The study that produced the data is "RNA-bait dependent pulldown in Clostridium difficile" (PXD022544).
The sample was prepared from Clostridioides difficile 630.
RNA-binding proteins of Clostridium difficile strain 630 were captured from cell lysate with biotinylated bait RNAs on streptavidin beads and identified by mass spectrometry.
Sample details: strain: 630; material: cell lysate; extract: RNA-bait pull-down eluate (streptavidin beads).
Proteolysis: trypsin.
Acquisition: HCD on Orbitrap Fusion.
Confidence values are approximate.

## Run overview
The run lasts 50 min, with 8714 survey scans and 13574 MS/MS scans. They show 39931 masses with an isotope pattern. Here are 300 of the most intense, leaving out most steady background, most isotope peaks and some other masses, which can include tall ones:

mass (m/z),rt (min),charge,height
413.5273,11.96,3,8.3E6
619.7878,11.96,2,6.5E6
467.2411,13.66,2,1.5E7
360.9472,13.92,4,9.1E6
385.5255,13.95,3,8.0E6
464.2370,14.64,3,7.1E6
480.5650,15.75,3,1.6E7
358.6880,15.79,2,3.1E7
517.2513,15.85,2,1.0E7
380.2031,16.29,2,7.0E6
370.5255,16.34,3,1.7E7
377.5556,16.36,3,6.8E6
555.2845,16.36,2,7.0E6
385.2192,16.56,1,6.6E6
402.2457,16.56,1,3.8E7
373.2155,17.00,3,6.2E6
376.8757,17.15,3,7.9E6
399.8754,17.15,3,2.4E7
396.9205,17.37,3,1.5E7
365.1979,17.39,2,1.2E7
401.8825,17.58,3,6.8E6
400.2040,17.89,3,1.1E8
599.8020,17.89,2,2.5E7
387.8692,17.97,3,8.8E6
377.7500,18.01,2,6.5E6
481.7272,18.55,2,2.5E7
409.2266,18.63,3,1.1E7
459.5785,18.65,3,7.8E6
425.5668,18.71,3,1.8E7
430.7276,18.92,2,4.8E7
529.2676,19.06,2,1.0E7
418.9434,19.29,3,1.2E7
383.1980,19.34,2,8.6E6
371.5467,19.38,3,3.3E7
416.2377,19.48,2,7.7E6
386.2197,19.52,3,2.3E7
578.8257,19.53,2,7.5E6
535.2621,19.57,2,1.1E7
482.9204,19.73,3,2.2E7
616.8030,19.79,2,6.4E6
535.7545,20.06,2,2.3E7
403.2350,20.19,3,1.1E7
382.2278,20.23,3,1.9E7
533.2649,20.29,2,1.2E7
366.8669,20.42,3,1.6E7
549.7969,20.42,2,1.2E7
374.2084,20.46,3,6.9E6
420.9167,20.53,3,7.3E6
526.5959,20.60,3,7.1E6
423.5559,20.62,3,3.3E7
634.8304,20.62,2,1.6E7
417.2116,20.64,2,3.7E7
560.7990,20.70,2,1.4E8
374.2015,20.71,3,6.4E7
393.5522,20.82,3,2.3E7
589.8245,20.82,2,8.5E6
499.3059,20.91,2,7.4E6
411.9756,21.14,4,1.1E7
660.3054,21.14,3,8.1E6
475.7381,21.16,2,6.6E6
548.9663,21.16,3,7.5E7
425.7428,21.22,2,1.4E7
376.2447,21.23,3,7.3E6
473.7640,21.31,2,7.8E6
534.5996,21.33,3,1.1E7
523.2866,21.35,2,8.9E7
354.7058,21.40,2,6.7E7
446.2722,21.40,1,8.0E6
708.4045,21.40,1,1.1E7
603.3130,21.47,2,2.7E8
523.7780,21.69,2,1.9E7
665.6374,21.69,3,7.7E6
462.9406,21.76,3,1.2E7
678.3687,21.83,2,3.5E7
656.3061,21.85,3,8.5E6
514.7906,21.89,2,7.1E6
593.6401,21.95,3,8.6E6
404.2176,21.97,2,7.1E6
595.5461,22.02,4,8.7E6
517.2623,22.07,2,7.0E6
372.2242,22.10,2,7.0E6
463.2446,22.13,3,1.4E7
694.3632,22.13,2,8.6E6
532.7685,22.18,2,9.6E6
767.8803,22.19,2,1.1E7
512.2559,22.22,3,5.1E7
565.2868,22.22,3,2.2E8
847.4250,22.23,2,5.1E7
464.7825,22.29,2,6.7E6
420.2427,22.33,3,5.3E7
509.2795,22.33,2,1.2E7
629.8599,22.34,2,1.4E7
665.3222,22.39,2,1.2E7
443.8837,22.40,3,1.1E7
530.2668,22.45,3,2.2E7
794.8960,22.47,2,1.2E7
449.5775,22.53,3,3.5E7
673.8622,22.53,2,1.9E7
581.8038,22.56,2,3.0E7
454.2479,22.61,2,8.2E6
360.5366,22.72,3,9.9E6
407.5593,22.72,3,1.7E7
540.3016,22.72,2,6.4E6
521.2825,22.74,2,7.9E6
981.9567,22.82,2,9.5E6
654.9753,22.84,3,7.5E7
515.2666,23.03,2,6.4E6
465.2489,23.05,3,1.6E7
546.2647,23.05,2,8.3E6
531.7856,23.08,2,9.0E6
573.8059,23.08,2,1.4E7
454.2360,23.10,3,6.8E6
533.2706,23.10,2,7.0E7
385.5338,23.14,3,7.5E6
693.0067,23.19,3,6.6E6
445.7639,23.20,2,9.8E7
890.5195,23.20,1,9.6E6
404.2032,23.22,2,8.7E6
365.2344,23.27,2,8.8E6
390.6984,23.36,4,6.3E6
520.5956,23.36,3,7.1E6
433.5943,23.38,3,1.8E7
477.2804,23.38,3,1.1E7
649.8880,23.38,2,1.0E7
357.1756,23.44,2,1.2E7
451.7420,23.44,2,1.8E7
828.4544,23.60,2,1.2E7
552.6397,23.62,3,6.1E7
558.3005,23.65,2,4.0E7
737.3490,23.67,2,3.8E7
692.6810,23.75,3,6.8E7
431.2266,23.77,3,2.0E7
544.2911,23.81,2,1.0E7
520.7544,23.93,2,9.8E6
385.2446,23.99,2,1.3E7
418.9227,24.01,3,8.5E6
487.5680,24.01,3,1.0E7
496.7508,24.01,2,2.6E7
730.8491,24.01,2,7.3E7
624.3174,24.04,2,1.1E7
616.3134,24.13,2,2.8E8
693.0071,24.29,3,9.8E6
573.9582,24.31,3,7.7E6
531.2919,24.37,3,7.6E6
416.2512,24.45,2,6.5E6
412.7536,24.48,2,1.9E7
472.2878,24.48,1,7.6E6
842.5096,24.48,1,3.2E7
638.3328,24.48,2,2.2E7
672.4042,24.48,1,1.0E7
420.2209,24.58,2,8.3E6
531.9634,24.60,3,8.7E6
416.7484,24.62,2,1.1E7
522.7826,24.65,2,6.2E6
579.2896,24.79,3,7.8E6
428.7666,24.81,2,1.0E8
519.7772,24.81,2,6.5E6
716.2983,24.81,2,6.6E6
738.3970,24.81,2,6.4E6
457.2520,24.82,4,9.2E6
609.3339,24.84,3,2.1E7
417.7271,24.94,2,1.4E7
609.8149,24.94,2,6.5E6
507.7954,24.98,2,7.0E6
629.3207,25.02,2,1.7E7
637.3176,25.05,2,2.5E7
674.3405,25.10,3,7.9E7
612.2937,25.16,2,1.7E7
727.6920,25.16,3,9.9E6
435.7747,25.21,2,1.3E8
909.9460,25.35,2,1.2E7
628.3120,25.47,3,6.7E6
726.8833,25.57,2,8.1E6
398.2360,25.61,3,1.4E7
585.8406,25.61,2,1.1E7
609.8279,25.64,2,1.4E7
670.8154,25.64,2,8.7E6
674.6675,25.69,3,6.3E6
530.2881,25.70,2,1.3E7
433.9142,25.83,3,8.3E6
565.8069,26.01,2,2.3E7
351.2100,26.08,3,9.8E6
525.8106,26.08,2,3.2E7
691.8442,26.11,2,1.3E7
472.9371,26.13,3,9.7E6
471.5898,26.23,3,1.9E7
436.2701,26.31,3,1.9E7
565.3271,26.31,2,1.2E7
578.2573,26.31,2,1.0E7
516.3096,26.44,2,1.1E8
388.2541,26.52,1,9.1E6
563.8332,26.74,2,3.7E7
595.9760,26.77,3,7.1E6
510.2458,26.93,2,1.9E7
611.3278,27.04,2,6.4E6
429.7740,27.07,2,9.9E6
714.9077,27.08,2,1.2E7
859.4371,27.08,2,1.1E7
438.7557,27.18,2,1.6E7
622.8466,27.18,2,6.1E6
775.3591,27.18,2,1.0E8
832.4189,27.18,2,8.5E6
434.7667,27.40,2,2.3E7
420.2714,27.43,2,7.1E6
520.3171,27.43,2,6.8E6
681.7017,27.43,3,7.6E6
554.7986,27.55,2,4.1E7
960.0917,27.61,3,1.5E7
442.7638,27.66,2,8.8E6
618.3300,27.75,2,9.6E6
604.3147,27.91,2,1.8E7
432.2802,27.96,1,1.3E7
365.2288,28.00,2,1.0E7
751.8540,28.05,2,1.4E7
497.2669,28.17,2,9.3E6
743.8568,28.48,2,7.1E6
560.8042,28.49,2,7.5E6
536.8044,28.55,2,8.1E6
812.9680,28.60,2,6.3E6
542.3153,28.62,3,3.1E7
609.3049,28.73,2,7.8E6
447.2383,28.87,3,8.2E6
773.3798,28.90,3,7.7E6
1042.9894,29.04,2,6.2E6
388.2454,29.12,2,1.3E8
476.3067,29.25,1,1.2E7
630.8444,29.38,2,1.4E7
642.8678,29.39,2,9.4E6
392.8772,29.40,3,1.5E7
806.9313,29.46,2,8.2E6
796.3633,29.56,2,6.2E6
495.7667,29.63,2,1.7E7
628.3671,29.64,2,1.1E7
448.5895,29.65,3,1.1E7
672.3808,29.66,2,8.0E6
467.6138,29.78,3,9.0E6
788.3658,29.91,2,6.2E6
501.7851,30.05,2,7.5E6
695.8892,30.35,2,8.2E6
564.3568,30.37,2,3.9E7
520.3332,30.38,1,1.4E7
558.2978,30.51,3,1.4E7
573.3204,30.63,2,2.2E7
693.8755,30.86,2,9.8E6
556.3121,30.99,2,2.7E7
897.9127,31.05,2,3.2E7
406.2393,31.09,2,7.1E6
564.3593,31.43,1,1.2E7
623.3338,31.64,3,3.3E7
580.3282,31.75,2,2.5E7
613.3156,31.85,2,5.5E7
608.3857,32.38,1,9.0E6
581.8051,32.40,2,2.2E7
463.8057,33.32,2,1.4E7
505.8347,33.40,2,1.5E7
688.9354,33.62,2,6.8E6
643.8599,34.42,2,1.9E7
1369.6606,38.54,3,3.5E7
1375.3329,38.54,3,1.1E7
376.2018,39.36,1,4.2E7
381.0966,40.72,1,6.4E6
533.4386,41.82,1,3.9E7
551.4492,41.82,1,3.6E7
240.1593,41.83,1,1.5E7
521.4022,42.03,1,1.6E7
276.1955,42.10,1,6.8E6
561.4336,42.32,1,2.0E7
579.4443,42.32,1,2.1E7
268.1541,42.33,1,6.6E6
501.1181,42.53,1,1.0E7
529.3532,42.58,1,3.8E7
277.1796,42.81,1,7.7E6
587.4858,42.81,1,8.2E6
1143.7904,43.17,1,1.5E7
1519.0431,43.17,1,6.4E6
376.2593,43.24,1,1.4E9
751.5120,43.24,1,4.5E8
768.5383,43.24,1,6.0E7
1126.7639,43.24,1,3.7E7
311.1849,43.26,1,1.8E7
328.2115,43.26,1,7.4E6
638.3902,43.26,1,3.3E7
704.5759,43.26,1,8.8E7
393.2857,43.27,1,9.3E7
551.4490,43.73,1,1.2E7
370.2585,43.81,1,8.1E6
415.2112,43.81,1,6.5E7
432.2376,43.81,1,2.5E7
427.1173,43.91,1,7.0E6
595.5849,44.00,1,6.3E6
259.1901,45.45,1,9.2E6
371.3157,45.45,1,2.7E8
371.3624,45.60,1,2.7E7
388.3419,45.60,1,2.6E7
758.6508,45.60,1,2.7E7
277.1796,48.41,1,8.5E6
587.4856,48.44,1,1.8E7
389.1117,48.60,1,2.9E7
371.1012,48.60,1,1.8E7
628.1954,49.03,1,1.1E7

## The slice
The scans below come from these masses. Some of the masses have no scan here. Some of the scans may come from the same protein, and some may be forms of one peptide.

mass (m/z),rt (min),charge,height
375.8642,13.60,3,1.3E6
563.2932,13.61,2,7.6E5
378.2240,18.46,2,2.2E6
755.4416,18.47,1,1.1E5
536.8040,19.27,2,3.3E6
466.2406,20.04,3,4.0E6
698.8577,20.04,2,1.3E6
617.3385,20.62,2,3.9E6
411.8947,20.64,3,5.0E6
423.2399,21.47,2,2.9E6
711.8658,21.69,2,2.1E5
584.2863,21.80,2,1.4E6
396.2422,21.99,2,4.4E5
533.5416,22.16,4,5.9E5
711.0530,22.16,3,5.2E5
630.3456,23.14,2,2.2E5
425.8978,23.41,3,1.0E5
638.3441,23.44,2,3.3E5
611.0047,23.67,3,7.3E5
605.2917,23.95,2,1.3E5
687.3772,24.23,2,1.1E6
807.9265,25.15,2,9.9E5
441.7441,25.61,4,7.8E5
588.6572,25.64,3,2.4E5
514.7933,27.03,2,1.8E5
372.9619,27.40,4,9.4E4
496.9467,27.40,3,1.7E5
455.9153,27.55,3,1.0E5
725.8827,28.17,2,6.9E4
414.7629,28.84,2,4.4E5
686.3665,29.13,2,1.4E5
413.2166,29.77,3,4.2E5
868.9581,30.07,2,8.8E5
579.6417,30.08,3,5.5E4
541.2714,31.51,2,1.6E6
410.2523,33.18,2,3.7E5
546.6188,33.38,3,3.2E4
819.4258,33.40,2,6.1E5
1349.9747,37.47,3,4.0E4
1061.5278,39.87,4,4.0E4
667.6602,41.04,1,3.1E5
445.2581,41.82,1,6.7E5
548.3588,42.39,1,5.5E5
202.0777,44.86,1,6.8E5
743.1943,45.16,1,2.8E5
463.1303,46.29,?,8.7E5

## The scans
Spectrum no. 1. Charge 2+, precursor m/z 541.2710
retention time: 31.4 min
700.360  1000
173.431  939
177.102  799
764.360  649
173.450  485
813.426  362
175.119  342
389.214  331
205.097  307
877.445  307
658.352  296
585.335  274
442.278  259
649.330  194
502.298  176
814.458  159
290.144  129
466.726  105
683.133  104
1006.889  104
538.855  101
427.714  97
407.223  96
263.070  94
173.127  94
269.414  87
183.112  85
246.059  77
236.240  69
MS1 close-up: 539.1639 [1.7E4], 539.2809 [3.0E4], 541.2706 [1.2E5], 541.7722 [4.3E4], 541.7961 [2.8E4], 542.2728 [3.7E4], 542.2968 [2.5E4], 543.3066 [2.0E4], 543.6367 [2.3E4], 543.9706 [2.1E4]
Fragment ions:
mz,ion
175.119,y1 +R
290.144,y2 +D
389.214,y3 +V
502.298,y4 +I
649.330,y5 +M(ox)
764.360,y6 +D
877.445,y7 +I
205.097,b2 +GF
585.335,y5-CH4SO
700.360,y6-CH4SO
177.102,a2
Top candidate: GFIDM(ox)IVDR
Estimated confidence: confident

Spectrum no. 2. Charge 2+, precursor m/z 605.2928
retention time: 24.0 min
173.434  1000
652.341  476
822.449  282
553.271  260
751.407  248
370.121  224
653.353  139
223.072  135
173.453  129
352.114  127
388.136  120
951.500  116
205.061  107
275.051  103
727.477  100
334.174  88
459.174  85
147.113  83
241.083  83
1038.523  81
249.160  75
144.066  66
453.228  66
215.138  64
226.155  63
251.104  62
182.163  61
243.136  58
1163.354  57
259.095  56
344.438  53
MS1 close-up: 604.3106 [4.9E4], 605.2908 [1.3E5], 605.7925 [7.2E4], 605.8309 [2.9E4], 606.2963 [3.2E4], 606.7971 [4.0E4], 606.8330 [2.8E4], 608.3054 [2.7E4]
Fragment ions:
mz,ion
553.271,y5
652.341,y6 +V
751.407,y7 +V
822.449,y8 +A
951.500,y9 +E
1038.523,y10 +S
259.095,b2 +(ac)-ES
388.136,b3 +E
459.174,b4 +A
241.083,b2-H2O
370.121,b3-H2O
144.066,a1
Top candidate: (ac)-ESEAVVTGYGR
Estimated confidence: probable

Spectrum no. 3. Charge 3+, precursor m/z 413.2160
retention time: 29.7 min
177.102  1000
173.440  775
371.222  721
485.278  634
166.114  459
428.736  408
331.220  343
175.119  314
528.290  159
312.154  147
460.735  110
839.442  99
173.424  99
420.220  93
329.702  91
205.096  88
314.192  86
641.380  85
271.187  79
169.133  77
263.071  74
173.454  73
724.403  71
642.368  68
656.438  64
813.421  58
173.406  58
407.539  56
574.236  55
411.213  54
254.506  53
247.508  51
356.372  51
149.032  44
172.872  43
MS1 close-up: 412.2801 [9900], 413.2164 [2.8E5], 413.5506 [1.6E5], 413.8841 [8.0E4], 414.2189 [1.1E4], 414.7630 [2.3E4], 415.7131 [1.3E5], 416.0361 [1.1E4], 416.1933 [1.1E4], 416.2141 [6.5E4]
Fragment ions:
mz,ion
175.119,y1 +R
331.220,y2 +R
166.114,y2++
329.702,y5++ +IVD
460.735,y7++ +DM(ox)
205.096,b2 +GF
314.192,y2-NH3
528.290,y4-NH3
641.380,y5-NH3
428.736,y7-CH4SO++
177.102,a2
407.539,prec-NH3+++
263.071,internal-DM(ox)
Top candidate: GFIDM(ox)IVDRR
Estimated confidence: likely

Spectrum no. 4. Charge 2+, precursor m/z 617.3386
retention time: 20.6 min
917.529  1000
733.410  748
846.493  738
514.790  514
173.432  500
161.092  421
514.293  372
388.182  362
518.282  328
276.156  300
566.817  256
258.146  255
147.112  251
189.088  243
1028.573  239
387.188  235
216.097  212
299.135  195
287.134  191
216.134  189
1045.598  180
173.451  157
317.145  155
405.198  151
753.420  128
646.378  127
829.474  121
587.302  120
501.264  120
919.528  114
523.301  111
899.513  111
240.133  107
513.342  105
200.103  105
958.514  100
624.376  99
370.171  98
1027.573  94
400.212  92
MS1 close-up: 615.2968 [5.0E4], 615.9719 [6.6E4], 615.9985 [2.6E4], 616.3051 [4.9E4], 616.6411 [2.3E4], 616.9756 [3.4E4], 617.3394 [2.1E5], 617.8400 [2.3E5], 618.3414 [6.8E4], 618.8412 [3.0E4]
Fragment ions:
mz,ion
147.112,y1 +K
276.156,y2 +E
405.198,y3 +E
518.282,y4 +L
646.378,y5 +K
733.410,y6 +S
846.493,y7 +L
917.529,y8 +A
1045.598,y9 +Q
523.301,y9++
566.817,y10++ +S
189.088,b2 +TS
317.145,b3 +Q
388.182,b4 +A
501.264,b5 +L
829.474,b8 +SKL
958.514,b9 +E
258.146,y2-H2O
387.188,y3-H2O
899.513,y8-H2O
1027.573,y9-H2O
1028.573,y9-NH3
514.293,y9-H2O++
514.790,y9-NH3++
299.135,b3-H2O
370.171,b4-H2O
161.092,a2
200.103,internal-QA
216.097,internal-SQ
216.134,internal-SK
287.134,internal-SQA
Top candidate: TSQALSKLEEK
Estimated confidence: confident

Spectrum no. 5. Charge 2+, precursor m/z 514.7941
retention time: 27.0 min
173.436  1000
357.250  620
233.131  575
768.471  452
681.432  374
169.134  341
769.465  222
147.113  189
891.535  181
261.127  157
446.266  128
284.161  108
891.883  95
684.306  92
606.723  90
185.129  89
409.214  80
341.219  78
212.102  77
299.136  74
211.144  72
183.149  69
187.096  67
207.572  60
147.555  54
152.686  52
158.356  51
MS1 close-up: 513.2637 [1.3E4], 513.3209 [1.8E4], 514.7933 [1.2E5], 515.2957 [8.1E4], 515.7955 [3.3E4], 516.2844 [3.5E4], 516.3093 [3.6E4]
Fragment ions:
mz,ion
147.113,y1 +K
357.250,y3 +PL
681.432,y6 +PNL
341.219,y6++
768.471,y7 +S
261.127,b2 +M(ox)I
284.161,b3-CH4SO
233.131,a2
183.149,internal-LP-CO
211.144,internal-LP
212.102,internal-PN
299.136,internal-SPN
Top candidate: M(ox)ISPNLPLK
Estimated confidence: confident

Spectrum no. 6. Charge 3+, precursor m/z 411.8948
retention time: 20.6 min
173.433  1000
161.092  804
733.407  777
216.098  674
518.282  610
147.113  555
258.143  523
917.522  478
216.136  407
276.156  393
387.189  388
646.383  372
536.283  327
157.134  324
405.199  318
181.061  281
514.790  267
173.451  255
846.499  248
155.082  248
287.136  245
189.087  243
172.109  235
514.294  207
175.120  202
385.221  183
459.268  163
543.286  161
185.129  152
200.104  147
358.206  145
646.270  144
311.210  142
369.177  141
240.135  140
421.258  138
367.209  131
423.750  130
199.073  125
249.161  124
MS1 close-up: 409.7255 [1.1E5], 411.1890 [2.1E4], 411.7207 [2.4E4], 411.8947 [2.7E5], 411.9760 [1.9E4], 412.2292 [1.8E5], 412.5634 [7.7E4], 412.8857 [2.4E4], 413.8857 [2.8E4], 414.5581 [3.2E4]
Same neutral mass as scan 4, in a different charge state and at about the same time. Shared peaks include that scan's y1, y2, y3, y4, y5, y6, y7 and y8.
Fragment ions:
mz,ion
147.113,y1 +K
276.156,y2 +E
405.199,y3 +E
518.282,y4 +L
646.383,y5 +K
733.407,y6 +S
367.209,y6++
846.499,y7 +L
423.750,y7++
917.522,y8 +A
459.268,y8++
189.087,b2 +TS
258.143,y2-H2O
387.189,y3-H2O
358.206,y6-H2O++
514.294,y9-H2O++
514.790,y9-NH3++
161.092,a2
157.134,internal-AL-CO
172.109,internal-QA-CO
185.129,internal-AL
200.104,internal-QA
216.098,internal-SQ
216.136,internal-SK
287.136,internal-SQA
Top candidate: TSQALSKLEEK
Estimated confidence: confident

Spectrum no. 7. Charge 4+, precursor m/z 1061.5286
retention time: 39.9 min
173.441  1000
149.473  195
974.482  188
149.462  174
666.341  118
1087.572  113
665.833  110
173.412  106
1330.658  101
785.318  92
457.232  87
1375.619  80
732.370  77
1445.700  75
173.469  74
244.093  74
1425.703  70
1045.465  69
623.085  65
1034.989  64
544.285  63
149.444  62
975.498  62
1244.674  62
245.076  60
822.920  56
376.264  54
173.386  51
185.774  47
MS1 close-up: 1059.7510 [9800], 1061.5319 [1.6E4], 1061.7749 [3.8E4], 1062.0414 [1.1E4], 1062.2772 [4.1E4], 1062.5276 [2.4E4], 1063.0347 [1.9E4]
Fragment ions:
mz,ion
785.318,y6
1045.465,y8 +LF
732.370,b7
974.482,b9 +EI
1087.572,b10 +I
1330.658,b12 +NE
457.232,internal-ELVD
Top candidate: TPGDLTFEIINELVDEIVVVEETEIAESILFM(ox)M(ox)ESQK
Estimated confidence: possible

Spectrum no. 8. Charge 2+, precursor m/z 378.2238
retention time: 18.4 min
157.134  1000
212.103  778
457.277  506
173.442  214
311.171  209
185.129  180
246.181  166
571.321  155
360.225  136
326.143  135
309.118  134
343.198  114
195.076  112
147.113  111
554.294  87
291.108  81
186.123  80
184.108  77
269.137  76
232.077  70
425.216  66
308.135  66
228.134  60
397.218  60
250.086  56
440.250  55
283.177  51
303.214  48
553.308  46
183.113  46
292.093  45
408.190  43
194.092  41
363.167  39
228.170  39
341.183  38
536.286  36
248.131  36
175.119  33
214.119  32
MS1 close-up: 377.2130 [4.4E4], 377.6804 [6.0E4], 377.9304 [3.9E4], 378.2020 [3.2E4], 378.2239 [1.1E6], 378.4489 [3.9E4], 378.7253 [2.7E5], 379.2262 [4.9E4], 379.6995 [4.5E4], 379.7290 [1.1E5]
Fragment ions:
mz,ion
147.113,y1 +K
246.181,y2 +V
360.225,y3 +N
457.277,y4 +P
571.321,y5 +N
185.129,b2 +AL
228.170,y2-H2O
343.198,y3-NH3
440.250,y4-NH3
554.294,y5-NH3
157.134,a2
184.108,internal-NP-CO
186.123,internal-NV-CO
212.103,internal-NP
214.119,internal-NV
228.134,internal-LN
311.171,internal-PNV
326.143,internal-NPN
425.216,internal-NPNV
Top candidate: ALNPNVK
Estimated confidence: confident

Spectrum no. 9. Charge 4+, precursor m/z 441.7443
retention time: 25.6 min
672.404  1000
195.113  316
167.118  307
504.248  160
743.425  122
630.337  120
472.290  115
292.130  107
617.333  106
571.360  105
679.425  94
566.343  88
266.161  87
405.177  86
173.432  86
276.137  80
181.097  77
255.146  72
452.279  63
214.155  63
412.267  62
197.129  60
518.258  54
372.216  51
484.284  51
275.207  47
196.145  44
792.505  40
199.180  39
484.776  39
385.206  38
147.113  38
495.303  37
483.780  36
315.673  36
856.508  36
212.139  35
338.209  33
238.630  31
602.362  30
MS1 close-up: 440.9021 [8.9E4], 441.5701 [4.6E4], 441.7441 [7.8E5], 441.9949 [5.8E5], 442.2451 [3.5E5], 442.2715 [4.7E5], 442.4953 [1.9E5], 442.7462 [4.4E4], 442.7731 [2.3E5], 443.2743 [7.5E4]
Fragment ions:
mz,ion
147.113,y1 +K
275.207,y2 +K
412.267,y3 +H
630.337,y5 +AM(ox)
315.673,y5++
743.425,y6 +L
372.216,y6++
856.508,y7 +I
276.137,b2 +M(ox)K
405.177,b3 +E
504.248,b4 +V
617.333,b5 +L
495.303,y4-CH4SO
566.343,y5-CH4SO
679.425,y6-CH4SO
792.505,y7-CH4SO
212.139,b2-CH4SO
Top candidate: M(ox)KEVLYQILAM(ox)HKK
Estimated confidence: confident

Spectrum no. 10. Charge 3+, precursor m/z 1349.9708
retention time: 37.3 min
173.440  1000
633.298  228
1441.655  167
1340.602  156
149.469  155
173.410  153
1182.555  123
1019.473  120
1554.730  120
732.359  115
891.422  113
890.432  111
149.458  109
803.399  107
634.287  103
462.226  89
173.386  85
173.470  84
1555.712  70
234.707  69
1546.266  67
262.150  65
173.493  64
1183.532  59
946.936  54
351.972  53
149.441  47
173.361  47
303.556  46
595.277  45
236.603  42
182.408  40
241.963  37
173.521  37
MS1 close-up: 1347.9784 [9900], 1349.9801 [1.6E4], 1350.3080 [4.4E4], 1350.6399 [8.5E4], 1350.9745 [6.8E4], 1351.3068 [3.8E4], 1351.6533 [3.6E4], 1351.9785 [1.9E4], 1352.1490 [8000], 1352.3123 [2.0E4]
Fragment ions: -
Top candidate: unknown

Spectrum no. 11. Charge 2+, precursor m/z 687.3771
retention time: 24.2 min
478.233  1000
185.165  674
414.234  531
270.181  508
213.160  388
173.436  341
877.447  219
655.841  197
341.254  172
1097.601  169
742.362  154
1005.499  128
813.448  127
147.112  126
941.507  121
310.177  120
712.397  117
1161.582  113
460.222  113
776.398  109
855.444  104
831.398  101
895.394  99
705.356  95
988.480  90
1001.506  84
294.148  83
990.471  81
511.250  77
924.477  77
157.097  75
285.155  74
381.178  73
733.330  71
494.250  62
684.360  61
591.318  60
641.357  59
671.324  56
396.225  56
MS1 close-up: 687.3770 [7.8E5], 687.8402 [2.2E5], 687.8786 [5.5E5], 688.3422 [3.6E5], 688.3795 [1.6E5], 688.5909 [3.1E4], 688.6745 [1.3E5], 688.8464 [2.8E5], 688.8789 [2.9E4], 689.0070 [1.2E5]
Fragment ions:
mz,ion
147.112,y1 +K
294.148,y2 +M(ox)
381.178,y3 +S
478.233,y4 +P
591.318,y5 +I
705.356,y6 +N
776.398,y7 +A
877.447,y8 +T
1005.499,y9 +Q
1161.582,y11 +GV
213.160,b2 +IV
270.181,b3 +G
414.234,y4-CH4SO
460.222,y4-H2O
641.357,y6-CH4SO
712.397,y7-CH4SO
813.448,y8-CH4SO
941.507,y9-CH4SO
988.480,y9-NH3
494.250,y9-H2O++
185.165,a2
157.097,internal-VG
285.155,internal-GVQ
396.225,internal-ANIP
Top candidate: IVGVQTANIPSM(ox)K
Estimated confidence: confident

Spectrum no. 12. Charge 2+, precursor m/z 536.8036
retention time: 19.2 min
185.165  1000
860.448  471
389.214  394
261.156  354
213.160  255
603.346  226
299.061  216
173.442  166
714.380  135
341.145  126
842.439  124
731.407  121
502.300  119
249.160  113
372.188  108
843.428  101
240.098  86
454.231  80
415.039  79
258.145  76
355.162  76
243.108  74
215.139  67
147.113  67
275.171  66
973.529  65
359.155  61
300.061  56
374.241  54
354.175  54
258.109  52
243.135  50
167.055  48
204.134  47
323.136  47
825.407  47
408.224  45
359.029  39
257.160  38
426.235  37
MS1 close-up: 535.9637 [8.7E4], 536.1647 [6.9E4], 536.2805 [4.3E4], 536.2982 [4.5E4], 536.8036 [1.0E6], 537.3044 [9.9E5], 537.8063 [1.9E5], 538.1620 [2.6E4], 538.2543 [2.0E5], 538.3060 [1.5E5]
Fragment ions:
mz,ion
147.113,y1 +K
275.171,y2 +Q
389.214,y3 +N
502.300,y4 +I
603.346,y5 +T
731.407,y6 +Q
860.448,y7 +E
973.529,y8 +I
213.160,b2 +VI
257.160,y2-H2O
258.145,y2-NH3
372.188,y3-NH3
714.380,y6-NH3
842.439,y7-H2O
843.428,y7-NH3
185.165,a2
215.139,internal-TI
240.098,internal-EQ-H2O
243.108,internal-NQ
243.135,internal-IE
258.109,internal-EQ
341.145,internal-EQT-H2O
359.155,internal-EQT
Top candidate: VIEQTINQK
Estimated confidence: confident

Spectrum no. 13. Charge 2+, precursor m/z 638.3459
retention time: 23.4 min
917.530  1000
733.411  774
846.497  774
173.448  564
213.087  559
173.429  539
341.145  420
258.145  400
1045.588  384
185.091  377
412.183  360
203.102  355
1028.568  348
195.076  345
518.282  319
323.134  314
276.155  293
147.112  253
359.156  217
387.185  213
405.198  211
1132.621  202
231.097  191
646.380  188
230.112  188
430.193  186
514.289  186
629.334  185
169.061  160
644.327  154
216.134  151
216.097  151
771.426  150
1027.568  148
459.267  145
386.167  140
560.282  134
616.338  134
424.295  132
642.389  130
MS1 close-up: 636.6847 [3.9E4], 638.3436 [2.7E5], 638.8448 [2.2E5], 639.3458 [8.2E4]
Against scan 4, this peptide measures about 42.01 Da heavier. The peaks in common include scan 4's y2, y3, y4, y5, y6, y7, y8 and y9. Moved by the same mass: scan 4's b2 to 231.097, b3 to 359.156, b4 to 430.193.
Fragment ions:
mz,ion
147.112,y1 +K
276.155,y2 +E
405.198,y3 +E
518.282,y4 +L
646.380,y5 +K
733.411,y6 +S
846.497,y7 +L
917.530,y8 +A
459.267,y8++
1045.588,y9 +Q
1132.621,y10 +S
231.097,b2 +(ac)-TS
359.156,b3 +Q
430.193,b4 +A
258.145,y2-H2O
387.185,y3-H2O
1028.568,y9-NH3
514.289,y9-H2O++
213.087,b2-H2O
341.145,b3-H2O
412.183,b4-H2O
203.102,a2
629.334,prec-H2O++
216.097,internal-SQ
216.134,internal-SK
Top candidate: (ac)-TSQALSKLEEK
Estimated confidence: probable

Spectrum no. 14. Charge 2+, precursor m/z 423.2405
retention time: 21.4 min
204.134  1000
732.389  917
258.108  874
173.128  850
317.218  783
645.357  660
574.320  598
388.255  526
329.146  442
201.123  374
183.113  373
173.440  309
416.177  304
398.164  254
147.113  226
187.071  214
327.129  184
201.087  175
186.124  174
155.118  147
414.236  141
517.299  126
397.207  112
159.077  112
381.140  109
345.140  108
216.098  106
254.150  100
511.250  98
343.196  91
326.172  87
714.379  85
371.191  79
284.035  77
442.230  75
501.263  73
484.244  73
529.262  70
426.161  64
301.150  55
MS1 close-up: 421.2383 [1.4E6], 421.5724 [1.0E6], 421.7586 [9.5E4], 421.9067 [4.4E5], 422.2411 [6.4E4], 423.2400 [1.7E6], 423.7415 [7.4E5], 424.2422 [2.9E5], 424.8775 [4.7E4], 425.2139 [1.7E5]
Fragment ions:
mz,ion
147.113,y1 +K
204.134,y2 +G
317.218,y3 +L
388.255,y4 +A
517.299,y5 +E
574.320,y6 +G
645.357,y7 +A
732.389,y8 +S
201.123,b2 +LS
529.262,b6
186.124,y2-H2O
714.379,y8-H2O
183.113,b2-H2O
254.150,b3-H2O
511.250,b6-H2O
173.128,a2
501.263,a6
414.236,prec-H2O++
159.077,internal-SA
187.071,internal-GE
201.087,internal-EA
216.098,internal-SAG
258.108,internal-AGE
329.146,internal-AGEA
345.140,internal-SAGE
371.191,internal-GEAL
Top candidate: LSAGEALGK
Estimated confidence: confident

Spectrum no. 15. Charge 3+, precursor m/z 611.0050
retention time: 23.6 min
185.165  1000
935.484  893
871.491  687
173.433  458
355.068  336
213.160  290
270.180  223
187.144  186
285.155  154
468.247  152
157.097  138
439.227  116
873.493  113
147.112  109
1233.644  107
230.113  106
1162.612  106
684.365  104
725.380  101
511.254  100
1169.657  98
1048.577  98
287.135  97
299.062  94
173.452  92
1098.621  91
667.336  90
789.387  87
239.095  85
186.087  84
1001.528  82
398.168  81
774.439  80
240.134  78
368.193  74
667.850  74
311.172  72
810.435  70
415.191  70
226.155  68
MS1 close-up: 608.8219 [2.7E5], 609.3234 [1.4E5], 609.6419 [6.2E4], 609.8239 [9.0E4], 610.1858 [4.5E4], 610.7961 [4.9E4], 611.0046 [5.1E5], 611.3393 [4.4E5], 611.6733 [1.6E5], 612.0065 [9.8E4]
Compared with scan 11, this peptide measures about 457.25 Da heavier. Recurring here: that scan's b2, b3 and y1. Shifted by that mass: scan 11's y4 to 935.484 (y8 here), y5 to 1048.577 (y9 here), y6 to 1162.612 (y10 here), y7 to 1233.644 (y11 here).
Fragment ions:
mz,ion
147.112,y1 +K
935.484,y8
468.247,y8++
1048.577,y9 +I
1162.612,y10 +N
1233.644,y11 +A
667.850,y12++ +T
213.160,b2 +IV
270.180,b3 +G
871.491,y8-CH4SO
185.165,a2
157.097,internal-VG
186.087,internal-AN
230.113,internal-QT
285.155,internal-GVQ
287.135,internal-TAN
415.191,internal-QTAN
Top candidate: IVGVQTANIPSM(ox)KESIK
Estimated confidence: confident

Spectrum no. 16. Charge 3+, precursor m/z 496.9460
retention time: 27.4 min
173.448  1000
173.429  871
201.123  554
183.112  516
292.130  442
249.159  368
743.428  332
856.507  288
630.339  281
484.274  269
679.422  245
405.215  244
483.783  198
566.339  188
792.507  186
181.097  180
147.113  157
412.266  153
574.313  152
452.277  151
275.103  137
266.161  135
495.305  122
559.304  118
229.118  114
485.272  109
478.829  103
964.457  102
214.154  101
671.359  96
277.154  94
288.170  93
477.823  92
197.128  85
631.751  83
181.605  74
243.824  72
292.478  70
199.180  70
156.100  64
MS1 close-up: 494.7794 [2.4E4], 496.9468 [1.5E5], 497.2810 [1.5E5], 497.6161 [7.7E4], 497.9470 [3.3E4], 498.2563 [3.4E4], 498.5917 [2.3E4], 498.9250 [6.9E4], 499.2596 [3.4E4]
Against scan 9, the neutral mass is about 275.13 Da lighter. Recurring here: that scan's y1, y3, y5, y6 and y7. Shifted by that mass: scan 9's b4 to 229.118 (b2 here).
Fragment ions:
mz,ion
147.113,y1 +K
412.266,y3 +HK
559.304,y4 +M(ox)
630.339,y5 +A
743.428,y6 +L
856.507,y7 +I
574.313,y9++ +YQ
229.118,b2 +EV
495.305,y4-CH4SO
566.339,y5-CH4SO
679.422,y6-CH4SO
792.507,y7-CH4SO
484.274,y8-NH3++
201.123,a2
405.215,internal-LYQ
Top candidate: EVLYQILAM(ox)HKK
Estimated confidence: confident

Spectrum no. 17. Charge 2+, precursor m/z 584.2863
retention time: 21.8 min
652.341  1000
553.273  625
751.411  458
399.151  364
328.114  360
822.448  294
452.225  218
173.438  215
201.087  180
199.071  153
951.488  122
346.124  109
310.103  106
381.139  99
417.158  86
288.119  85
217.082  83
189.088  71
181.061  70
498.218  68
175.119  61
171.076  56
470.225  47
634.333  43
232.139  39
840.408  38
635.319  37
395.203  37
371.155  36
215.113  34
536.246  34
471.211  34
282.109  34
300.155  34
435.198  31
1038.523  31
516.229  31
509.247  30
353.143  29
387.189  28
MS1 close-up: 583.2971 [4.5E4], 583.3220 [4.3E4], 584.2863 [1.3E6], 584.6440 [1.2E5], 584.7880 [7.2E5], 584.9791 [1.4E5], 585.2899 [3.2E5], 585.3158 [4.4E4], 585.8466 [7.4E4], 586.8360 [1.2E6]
Against scan 2, this peptide measures about 42.01 Da lighter. Shared peaks include that scan's y5, y6, y7, y8, y9 and y10. Moved by the same mass: scan 2's b2 to 217.082, b3 to 346.124, b4 to 417.158.
Fragment ions:
mz,ion
175.119,y1 +R
232.139,y2 +G
395.203,y3 +Y
452.225,y4 +G
553.273,y5 +T
652.341,y6 +V
751.411,y7 +V
822.448,y8 +A
951.488,y9 +E
1038.523,y10 +S
217.082,b2 +ES
346.124,b3 +E
417.158,b4 +A
516.229,b5 +V
215.113,y2-NH3
435.198,y4-NH3
536.246,y5-NH3
634.333,y6-H2O
635.319,y6-NH3
199.071,b2-H2O
328.114,b3-H2O
399.151,b4-H2O
498.218,b5-H2O
189.088,a2
201.087,internal-EA
288.119,internal-SEA
300.155,internal-EAV
387.189,internal-SEAV
Top candidate: ESEAVVTGYGR
Estimated confidence: confident

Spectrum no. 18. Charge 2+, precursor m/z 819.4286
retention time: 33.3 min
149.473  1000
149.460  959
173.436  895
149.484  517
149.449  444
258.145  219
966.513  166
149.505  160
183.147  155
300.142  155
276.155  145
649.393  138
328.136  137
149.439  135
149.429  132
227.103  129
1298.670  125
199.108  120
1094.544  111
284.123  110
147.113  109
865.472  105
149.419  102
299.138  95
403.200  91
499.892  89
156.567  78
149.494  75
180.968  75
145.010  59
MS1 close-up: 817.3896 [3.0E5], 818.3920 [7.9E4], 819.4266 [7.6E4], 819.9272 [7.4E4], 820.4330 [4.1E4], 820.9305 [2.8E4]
Fragment ions:
mz,ion
147.113,y1 +K
276.155,y2 +E
649.393,y5 +FLL
865.472,y7 +SE
966.513,y8 +T
1298.670,y11 +GFQ
258.145,y2-H2O
183.147,a2
Top candidate: LPEGFQTSEFLLEK
Estimated confidence: probable

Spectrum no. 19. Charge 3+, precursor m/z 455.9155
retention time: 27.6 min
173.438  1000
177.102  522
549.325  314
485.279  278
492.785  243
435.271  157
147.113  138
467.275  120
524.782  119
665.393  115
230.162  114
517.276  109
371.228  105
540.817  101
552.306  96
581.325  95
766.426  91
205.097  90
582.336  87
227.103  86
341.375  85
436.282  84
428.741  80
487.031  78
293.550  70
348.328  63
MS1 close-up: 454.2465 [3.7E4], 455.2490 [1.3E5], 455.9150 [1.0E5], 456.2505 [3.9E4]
Fragment ions:
mz,ion
147.113,y1 +K
230.162,y3++ +RR
524.782,y8++
581.325,y9++ +I
205.097,b2 +GF
492.785,y8-CH4SO++
549.325,y9-CH4SO++
177.102,a2
Top candidate: GFIDM(ox)IVDRRK
Estimated confidence: confident

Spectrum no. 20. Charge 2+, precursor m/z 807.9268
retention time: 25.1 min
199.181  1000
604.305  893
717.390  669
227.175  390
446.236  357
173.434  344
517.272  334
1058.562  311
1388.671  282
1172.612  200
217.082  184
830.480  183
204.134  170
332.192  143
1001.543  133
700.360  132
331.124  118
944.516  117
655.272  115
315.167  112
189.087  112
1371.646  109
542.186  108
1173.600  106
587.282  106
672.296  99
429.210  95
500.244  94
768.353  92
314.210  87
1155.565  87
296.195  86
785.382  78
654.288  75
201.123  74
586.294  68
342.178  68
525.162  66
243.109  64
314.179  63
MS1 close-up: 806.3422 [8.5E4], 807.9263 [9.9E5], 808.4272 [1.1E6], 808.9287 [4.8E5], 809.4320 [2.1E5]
Fragment ions:
mz,ion
204.134,y2 +GK
332.192,y3 +Q
446.236,y4 +N
517.272,y5 +A
604.305,y6 +S
717.390,y7 +L
830.480,y8 +I
944.516,y9 +N
1001.543,y10 +G
1058.562,y11 +G
1172.612,y12 +N
1388.671,y14 +SE
227.175,b2 +II
314.210,b3 +S
785.382,b8
315.167,y3-NH3
429.210,y4-NH3
500.244,y5-NH3
586.294,y6-H2O
587.282,y6-NH3
700.360,y7-NH3
1155.565,y12-NH3
1371.646,y14-NH3
296.195,b3-H2O
768.353,b8-NH3
199.181,a2
189.087,internal-SE-CO
201.123,internal-IS
217.082,internal-SE
243.109,internal-NQ
331.124,internal-SEN
342.178,internal-GGNI
Top candidate: IISENGGNILSANQGK
Estimated confidence: confident

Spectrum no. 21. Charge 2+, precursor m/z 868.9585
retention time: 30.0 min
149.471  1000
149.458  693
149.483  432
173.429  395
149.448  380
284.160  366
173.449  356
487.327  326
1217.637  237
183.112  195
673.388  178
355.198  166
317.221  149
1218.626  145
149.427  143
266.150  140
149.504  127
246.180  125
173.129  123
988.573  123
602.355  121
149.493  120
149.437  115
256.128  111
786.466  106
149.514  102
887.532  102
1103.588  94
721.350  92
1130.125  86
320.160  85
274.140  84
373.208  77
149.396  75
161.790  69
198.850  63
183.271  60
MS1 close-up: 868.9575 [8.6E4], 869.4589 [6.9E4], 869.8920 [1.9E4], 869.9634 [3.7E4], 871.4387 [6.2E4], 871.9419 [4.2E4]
Fragment ions:
mz,ion
246.180,y2 +VK
317.221,y3 +A
487.327,y5 +GI
602.355,y6 +D
673.388,y7 +A
786.466,y8 +I
887.532,y9 +T
988.573,y10 +T
1103.588,y11 +D
1217.637,y12 +N
373.208,b4
183.112,b2-H2O
284.160,b3-H2O
355.198,b4-H2O
173.129,a2
256.128,internal-TTA-H2O
274.140,internal-TTA
320.160,internal-TAF
Top candidate: VTTAFNDTTIADGIAVK
Estimated confidence: confident

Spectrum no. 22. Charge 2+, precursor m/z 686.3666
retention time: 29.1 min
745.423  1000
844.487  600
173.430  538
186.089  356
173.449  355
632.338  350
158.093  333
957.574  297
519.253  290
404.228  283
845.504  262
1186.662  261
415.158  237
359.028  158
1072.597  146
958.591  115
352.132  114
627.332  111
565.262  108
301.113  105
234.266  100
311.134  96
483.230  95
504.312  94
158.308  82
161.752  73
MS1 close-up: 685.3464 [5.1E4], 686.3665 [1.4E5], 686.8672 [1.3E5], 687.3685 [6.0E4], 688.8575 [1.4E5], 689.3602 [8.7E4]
Fragment ions:
mz,ion
404.228,y4
519.253,y5 +D
632.338,y6 +I
745.423,y7 +I
844.487,y8 +V
957.574,y9 +L
1072.597,y10 +D
1186.662,y11 +N
186.089,b2 +NA
415.158,b4 +ND
158.093,a2
301.113,internal-AND
Top candidate: NANDLVIIDTAGR
Estimated confidence: confident

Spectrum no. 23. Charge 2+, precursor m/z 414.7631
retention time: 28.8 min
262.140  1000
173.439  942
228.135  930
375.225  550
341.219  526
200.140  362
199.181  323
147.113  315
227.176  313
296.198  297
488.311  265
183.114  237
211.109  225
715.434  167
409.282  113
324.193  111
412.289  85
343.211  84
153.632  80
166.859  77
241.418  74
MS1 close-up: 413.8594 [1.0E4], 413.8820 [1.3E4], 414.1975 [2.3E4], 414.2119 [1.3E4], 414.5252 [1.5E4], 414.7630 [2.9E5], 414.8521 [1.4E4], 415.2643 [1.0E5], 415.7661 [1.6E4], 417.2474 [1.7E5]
Fragment ions:
mz,ion
147.113,y1 +K
262.140,y2 +D
375.225,y3 +I
488.311,y4 +L
715.434,y6 +NL
228.135,b2 +IN
341.219,b3 +L
211.109,b2-NH3
324.193,b3-NH3
200.140,a2
199.181,internal-LL-CO
227.176,internal-LL
Top candidate: INLLIDK
Estimated confidence: confident

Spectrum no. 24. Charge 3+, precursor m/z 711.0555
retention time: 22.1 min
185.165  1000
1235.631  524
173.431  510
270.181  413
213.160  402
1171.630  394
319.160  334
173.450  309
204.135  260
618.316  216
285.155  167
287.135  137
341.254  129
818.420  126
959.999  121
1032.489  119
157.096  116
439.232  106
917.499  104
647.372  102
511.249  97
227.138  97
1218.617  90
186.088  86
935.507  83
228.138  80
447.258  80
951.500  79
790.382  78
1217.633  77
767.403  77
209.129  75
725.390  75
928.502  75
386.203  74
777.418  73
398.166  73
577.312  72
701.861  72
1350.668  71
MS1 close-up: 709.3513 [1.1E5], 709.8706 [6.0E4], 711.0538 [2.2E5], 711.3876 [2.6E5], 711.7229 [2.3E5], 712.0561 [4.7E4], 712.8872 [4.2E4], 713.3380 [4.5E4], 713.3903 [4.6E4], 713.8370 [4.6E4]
Against scan 15, this peptide measures about 300.15 Da heavier. Shared peaks include that scan's b2 and b3. Moved by the same mass, divided by the ion's charge: scan 15's y1 to 447.258 (y4 here), y8 to 1235.631 (y11 here), y8++ to 618.316 (y11++ here).
Fragment ions:
mz,ion
204.135,y2 +GK
319.160,y3 +N(deam)
447.258,y4 +K
647.372,y6 +SI
1235.631,y11
618.316,y11++
767.403,y14++ +ANI
959.999,y18++
213.160,b2 +IV
270.181,b3 +G
1171.630,y11-CH4SO
1217.633,y11-H2O
1218.617,y11-NH3
185.165,a2
157.096,internal-VG
186.088,internal-AN
285.155,internal-GVQ
287.135,internal-TAN
386.203,internal-GVQT
Top candidate: IVGVQTANIPSM(ox)KESIKN(deam)GK
Estimated confidence: probable

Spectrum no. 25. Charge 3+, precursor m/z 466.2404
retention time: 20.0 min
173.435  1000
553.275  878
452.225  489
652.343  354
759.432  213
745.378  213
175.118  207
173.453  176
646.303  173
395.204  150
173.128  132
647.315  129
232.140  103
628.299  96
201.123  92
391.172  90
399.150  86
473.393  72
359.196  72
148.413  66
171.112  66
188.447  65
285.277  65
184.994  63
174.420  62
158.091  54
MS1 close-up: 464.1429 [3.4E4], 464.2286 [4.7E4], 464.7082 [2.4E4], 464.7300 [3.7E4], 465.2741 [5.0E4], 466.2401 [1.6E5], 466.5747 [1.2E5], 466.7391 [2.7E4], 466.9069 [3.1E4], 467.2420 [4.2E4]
Relative to scan 17, this peptide measures about 229.14 Da heavier. The peaks in common include that scan's y1, y2, y3, y4, y5 and y6. Shifted by that mass: scan 17's b4 to 646.303 (b6 here), b5 to 745.378 (b7 here).
Fragment ions:
mz,ion
175.118,y1 +R
232.140,y2 +G
395.204,y3 +Y
452.225,y4 +G
553.275,y5 +T
652.343,y6 +V
359.196,b3 +TKE
646.303,b6 +SEA
745.378,b7 +V
158.091,y1-NH3
628.299,b6-H2O
171.112,internal-AV
173.128,internal-VT-CO
201.123,internal-VT
Top candidate: TKESEAVVTGYGR
Estimated confidence: confident

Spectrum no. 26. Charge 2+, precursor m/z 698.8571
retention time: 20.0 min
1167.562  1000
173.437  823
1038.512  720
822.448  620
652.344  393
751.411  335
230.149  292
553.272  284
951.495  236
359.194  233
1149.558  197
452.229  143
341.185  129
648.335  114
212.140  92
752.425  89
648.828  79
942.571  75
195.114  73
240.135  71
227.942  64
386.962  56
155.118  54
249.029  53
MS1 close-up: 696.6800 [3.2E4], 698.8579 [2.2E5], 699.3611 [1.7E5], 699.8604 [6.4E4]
The same neutral mass as scan 25, in a different charge state and at about the same time. Recurring here: that scan's b3, y4, y5 and y6.
Fragment ions:
mz,ion
452.229,y4
553.272,y5 +T
652.344,y6 +V
751.411,y7 +V
822.448,y8 +A
951.495,y9 +E
1038.512,y10 +S
1167.562,y11 +E
648.335,y12++ +K
230.149,b2 +TK
359.194,b3 +E
1149.558,y11-H2O
212.140,b2-H2O
341.185,b3-H2O
Top candidate: TKESEAVVTGYGR
Estimated confidence: confident

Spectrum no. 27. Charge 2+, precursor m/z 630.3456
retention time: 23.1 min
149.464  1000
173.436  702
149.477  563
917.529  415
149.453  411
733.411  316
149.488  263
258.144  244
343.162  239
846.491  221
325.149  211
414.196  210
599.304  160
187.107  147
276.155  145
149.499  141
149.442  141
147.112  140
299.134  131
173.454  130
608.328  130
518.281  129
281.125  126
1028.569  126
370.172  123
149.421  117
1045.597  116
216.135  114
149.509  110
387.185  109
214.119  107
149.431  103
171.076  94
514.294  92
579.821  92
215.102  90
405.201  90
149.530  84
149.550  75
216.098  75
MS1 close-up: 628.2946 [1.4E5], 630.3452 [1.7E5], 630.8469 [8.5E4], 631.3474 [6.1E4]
Against scan 4, the neutral mass is about 26.01 Da heavier. Shared peaks include that scan's y1, y2, y3, y4, y6, y7, y8 and y9. Shifted by that mass: that scan's b2 to 215.102, b3 to 343.162, b4 to 414.196.
Fragment ions:
mz,ion
147.112,y1 +K
276.155,y2 +E
405.201,y3 +E
518.281,y4 +L
733.411,y6 +SK
846.491,y7 +L
917.529,y8 +A
1045.597,y9 +Q
215.102,b2 +(+26)-TS
343.162,b3 +Q
414.196,b4 +A
258.144,y2-H2O
387.185,y3-H2O
1028.569,y9-NH3
514.294,y9-H2O++
325.149,b3-H2O
187.107,a2
Top candidate: (+26)-TSQALSKLEEK
Estimated confidence: likely

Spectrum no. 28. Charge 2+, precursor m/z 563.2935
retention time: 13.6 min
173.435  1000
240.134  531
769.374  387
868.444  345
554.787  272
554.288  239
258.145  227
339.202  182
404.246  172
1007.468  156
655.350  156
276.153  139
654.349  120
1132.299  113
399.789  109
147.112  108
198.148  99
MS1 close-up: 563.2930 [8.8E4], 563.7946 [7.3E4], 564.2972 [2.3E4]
Fragment ions:
mz,ion
147.112,y1 +K
276.153,y2 +E
404.246,y3 +K
654.349,y5 +SY
769.374,y6 +D
868.444,y7 +V
258.145,b2 +EK
240.134,b2-H2O
339.202,b3-H2O
554.288,prec-H2O++
554.787,prec-NH3++
Top candidate: EKVDSYKEK
Estimated confidence: confident

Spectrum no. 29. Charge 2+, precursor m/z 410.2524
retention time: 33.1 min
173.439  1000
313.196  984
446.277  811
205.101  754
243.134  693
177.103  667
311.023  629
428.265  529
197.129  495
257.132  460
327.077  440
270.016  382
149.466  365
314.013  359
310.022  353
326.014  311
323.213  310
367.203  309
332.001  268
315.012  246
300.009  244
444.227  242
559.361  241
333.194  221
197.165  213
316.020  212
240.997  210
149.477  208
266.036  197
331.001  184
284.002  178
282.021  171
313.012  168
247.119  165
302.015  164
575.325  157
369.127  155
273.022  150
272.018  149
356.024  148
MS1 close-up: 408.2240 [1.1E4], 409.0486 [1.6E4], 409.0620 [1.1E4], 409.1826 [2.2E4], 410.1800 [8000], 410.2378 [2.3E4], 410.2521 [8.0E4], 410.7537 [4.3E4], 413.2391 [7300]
Fragment ions:
mz,ion
205.101,b2 +GF
333.194,b3 +K
446.277,b4 +I
559.361,b5 +I
243.134,y2-H2O
428.265,b4-H2O
177.103,a2
Top candidate: GFKIIEL
Estimated confidence: unlikely

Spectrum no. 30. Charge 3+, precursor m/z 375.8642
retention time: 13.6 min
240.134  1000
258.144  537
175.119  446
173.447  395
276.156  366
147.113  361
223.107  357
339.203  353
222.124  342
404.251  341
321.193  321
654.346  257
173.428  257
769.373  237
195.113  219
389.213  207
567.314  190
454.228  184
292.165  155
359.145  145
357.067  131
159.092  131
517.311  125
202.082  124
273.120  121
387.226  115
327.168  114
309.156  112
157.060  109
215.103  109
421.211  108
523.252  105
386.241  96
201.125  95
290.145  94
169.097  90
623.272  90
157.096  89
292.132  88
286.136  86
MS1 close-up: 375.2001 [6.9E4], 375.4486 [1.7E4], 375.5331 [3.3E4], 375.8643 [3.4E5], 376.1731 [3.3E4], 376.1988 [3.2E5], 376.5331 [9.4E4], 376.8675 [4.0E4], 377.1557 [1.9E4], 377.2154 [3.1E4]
The same neutral mass as scan 28, at another charge and at about the same time. Recurring here: scan 28's b2, y1, y2, y3, y5 and y6.
Fragment ions:
mz,ion
147.113,y1 +K
276.156,y2 +E
404.251,y3 +K
567.314,y4 +Y
654.346,y5 +S
769.373,y6 +D
258.144,b2 +EK
386.241,y3-H2O
387.226,y3-NH3
240.134,b2-H2O
339.203,b3-H2O
454.228,b4-H2O
215.103,internal-VD
292.165,internal-YK
421.211,internal-YKE
Top candidate: EKVDSYKEK
Estimated confidence: confident

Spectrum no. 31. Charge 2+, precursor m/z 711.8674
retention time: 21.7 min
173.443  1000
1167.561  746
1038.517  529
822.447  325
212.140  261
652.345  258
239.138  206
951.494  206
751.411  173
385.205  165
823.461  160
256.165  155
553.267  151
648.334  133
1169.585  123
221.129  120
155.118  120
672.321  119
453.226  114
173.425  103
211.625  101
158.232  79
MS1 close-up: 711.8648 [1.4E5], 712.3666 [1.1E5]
Against scan 26, the neutral mass is about 26.02 Da heavier. The peaks in common include scan 26's y5, y6, y7, y8, y9, y10, y11 and y12++. Moved by the same mass: that scan's b2 to 256.165, b3 to 385.205.
Fragment ions:
mz,ion
553.267,y5
652.345,y6 +V
751.411,y7 +V
822.447,y8 +A
951.494,y9 +E
1038.517,y10 +S
1167.561,y11 +E
648.334,y12++ +K
256.165,b2 +(+26)-TK
385.205,b3 +E
672.321,b6 +SEA
239.138,b2-NH3
Top candidate: (+26)-TKESEAVVTGYGR
Estimated confidence: probable

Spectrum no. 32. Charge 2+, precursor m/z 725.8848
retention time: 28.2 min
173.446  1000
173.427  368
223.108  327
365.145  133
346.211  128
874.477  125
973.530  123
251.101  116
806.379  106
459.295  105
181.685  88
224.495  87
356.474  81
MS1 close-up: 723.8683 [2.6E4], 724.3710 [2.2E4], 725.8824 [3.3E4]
Fragment ions:
mz,ion
346.211,y3 +AQK
459.295,y4 +L
874.477,y8
973.530,y9 +V
251.101,b2 +SY
365.145,b3 +N
806.379,b7
223.108,a2
Top candidate: SYNLVNDSVLAQK
Estimated confidence: probable

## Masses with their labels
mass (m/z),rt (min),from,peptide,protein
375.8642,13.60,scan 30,EKVDSYKEK,accD
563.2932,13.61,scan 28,EKVDSYKEK,accD
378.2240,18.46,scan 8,ALNPNVK,tdcB
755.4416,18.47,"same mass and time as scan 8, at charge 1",ALNPNVK,tdcB
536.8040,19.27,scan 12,VIEQTINQK,accD
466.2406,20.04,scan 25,TKESEAVVTGYGR,accD
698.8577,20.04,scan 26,TKESEAVVTGYGR,accD
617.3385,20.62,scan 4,TSQALSKLEEK,accD
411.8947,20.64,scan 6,TSQALSKLEEK,accD
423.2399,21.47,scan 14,LSAGEALGK,tdcB
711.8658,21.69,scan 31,(+26)-TKESEAVVTGYGR,accD
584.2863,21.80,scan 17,ESEAVVTGYGR,accD
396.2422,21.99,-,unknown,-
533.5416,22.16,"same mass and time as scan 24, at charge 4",IVGVQTANIPSM(ox)KESIKN(deam)GK,tdcB
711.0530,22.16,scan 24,IVGVQTANIPSM(ox)KESIKN(deam)GK,tdcB
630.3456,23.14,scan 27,(+26)-TSQALSKLEEK (uncertain),"accD, if the peptide is right"
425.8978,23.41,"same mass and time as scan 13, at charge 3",(ac)-TSQALSKLEEK,accD
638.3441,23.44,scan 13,(ac)-TSQALSKLEEK,accD
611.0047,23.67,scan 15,IVGVQTANIPSM(ox)KESIK,tdcB
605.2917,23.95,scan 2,(ac)-ESEAVVTGYGR,accD
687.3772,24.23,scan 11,IVGVQTANIPSM(ox)K,tdcB
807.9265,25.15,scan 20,IISENGGNILSANQGK,tdcB
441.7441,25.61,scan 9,M(ox)KEVLYQILAM(ox)HKK,accD
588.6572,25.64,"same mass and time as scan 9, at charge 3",M(ox)KEVLYQILAM(ox)HKK,accD
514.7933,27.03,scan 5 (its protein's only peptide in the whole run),M(ox)ISPNLPLK,Nucleoside triphosphate transferase (Q18CY2) (rests on one peptide)
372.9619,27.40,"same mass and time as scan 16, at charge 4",EVLYQILAM(ox)HKK,accD
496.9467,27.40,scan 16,EVLYQILAM(ox)HKK,accD
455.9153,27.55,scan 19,GFIDM(ox)IVDRRK,accD
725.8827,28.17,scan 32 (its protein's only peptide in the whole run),SYNLVNDSVLAQK,recX (rests on one peptide)
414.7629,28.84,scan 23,INLLIDK,accD
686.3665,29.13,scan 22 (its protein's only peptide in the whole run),NANDLVIIDTAGR,ffh (rests on one peptide)
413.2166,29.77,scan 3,GFIDM(ox)IVDRR (uncertain),"accD, if the peptide is right"
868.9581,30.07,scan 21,VTTAFNDTTIADGIAVK,tdcB
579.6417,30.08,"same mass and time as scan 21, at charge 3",VTTAFNDTTIADGIAVK,tdcB
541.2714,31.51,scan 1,GFIDM(ox)IVDR,accD
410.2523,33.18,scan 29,GFKIIEL (only a guess),"tdcB, if the peptide is right"
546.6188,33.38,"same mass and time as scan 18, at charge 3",LPEGFQTSEFLLEK,accD
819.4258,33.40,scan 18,LPEGFQTSEFLLEK,accD
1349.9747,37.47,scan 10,unknown,-
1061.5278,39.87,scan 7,TPGDLTFEIINELVDEIVVVEETEIAESILFM(ox)M(ox)ESQK (uncertain),"tdcB, if the peptide is right"
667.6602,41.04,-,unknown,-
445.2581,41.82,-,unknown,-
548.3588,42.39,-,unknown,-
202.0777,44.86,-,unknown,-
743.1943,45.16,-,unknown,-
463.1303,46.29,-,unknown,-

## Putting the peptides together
- Scans 1, 2, 4, 6, 9, 12, 13, 16, 17, 18, 19, 23, 25, 26, 28, 30 and 31: 11 peptides of Acetyl-coenzyme A carboxylase carboxyl transferase subunit beta (accD, Q187P6). These scans cover residues 69-75, 98-119, 185-195 and 237-284 of its 284 residues. Scans 3 and 27 may belong here too.
- Scans 8, 11, 14, 15, 20, 21 and 24: 7 peptides of L-threonine dehydratase catabolic TdcB (tdcB, Q182J9). These scans cover residues 194-237 and 349-373 of its 405 residues. Scans 7 and 29 may belong here too.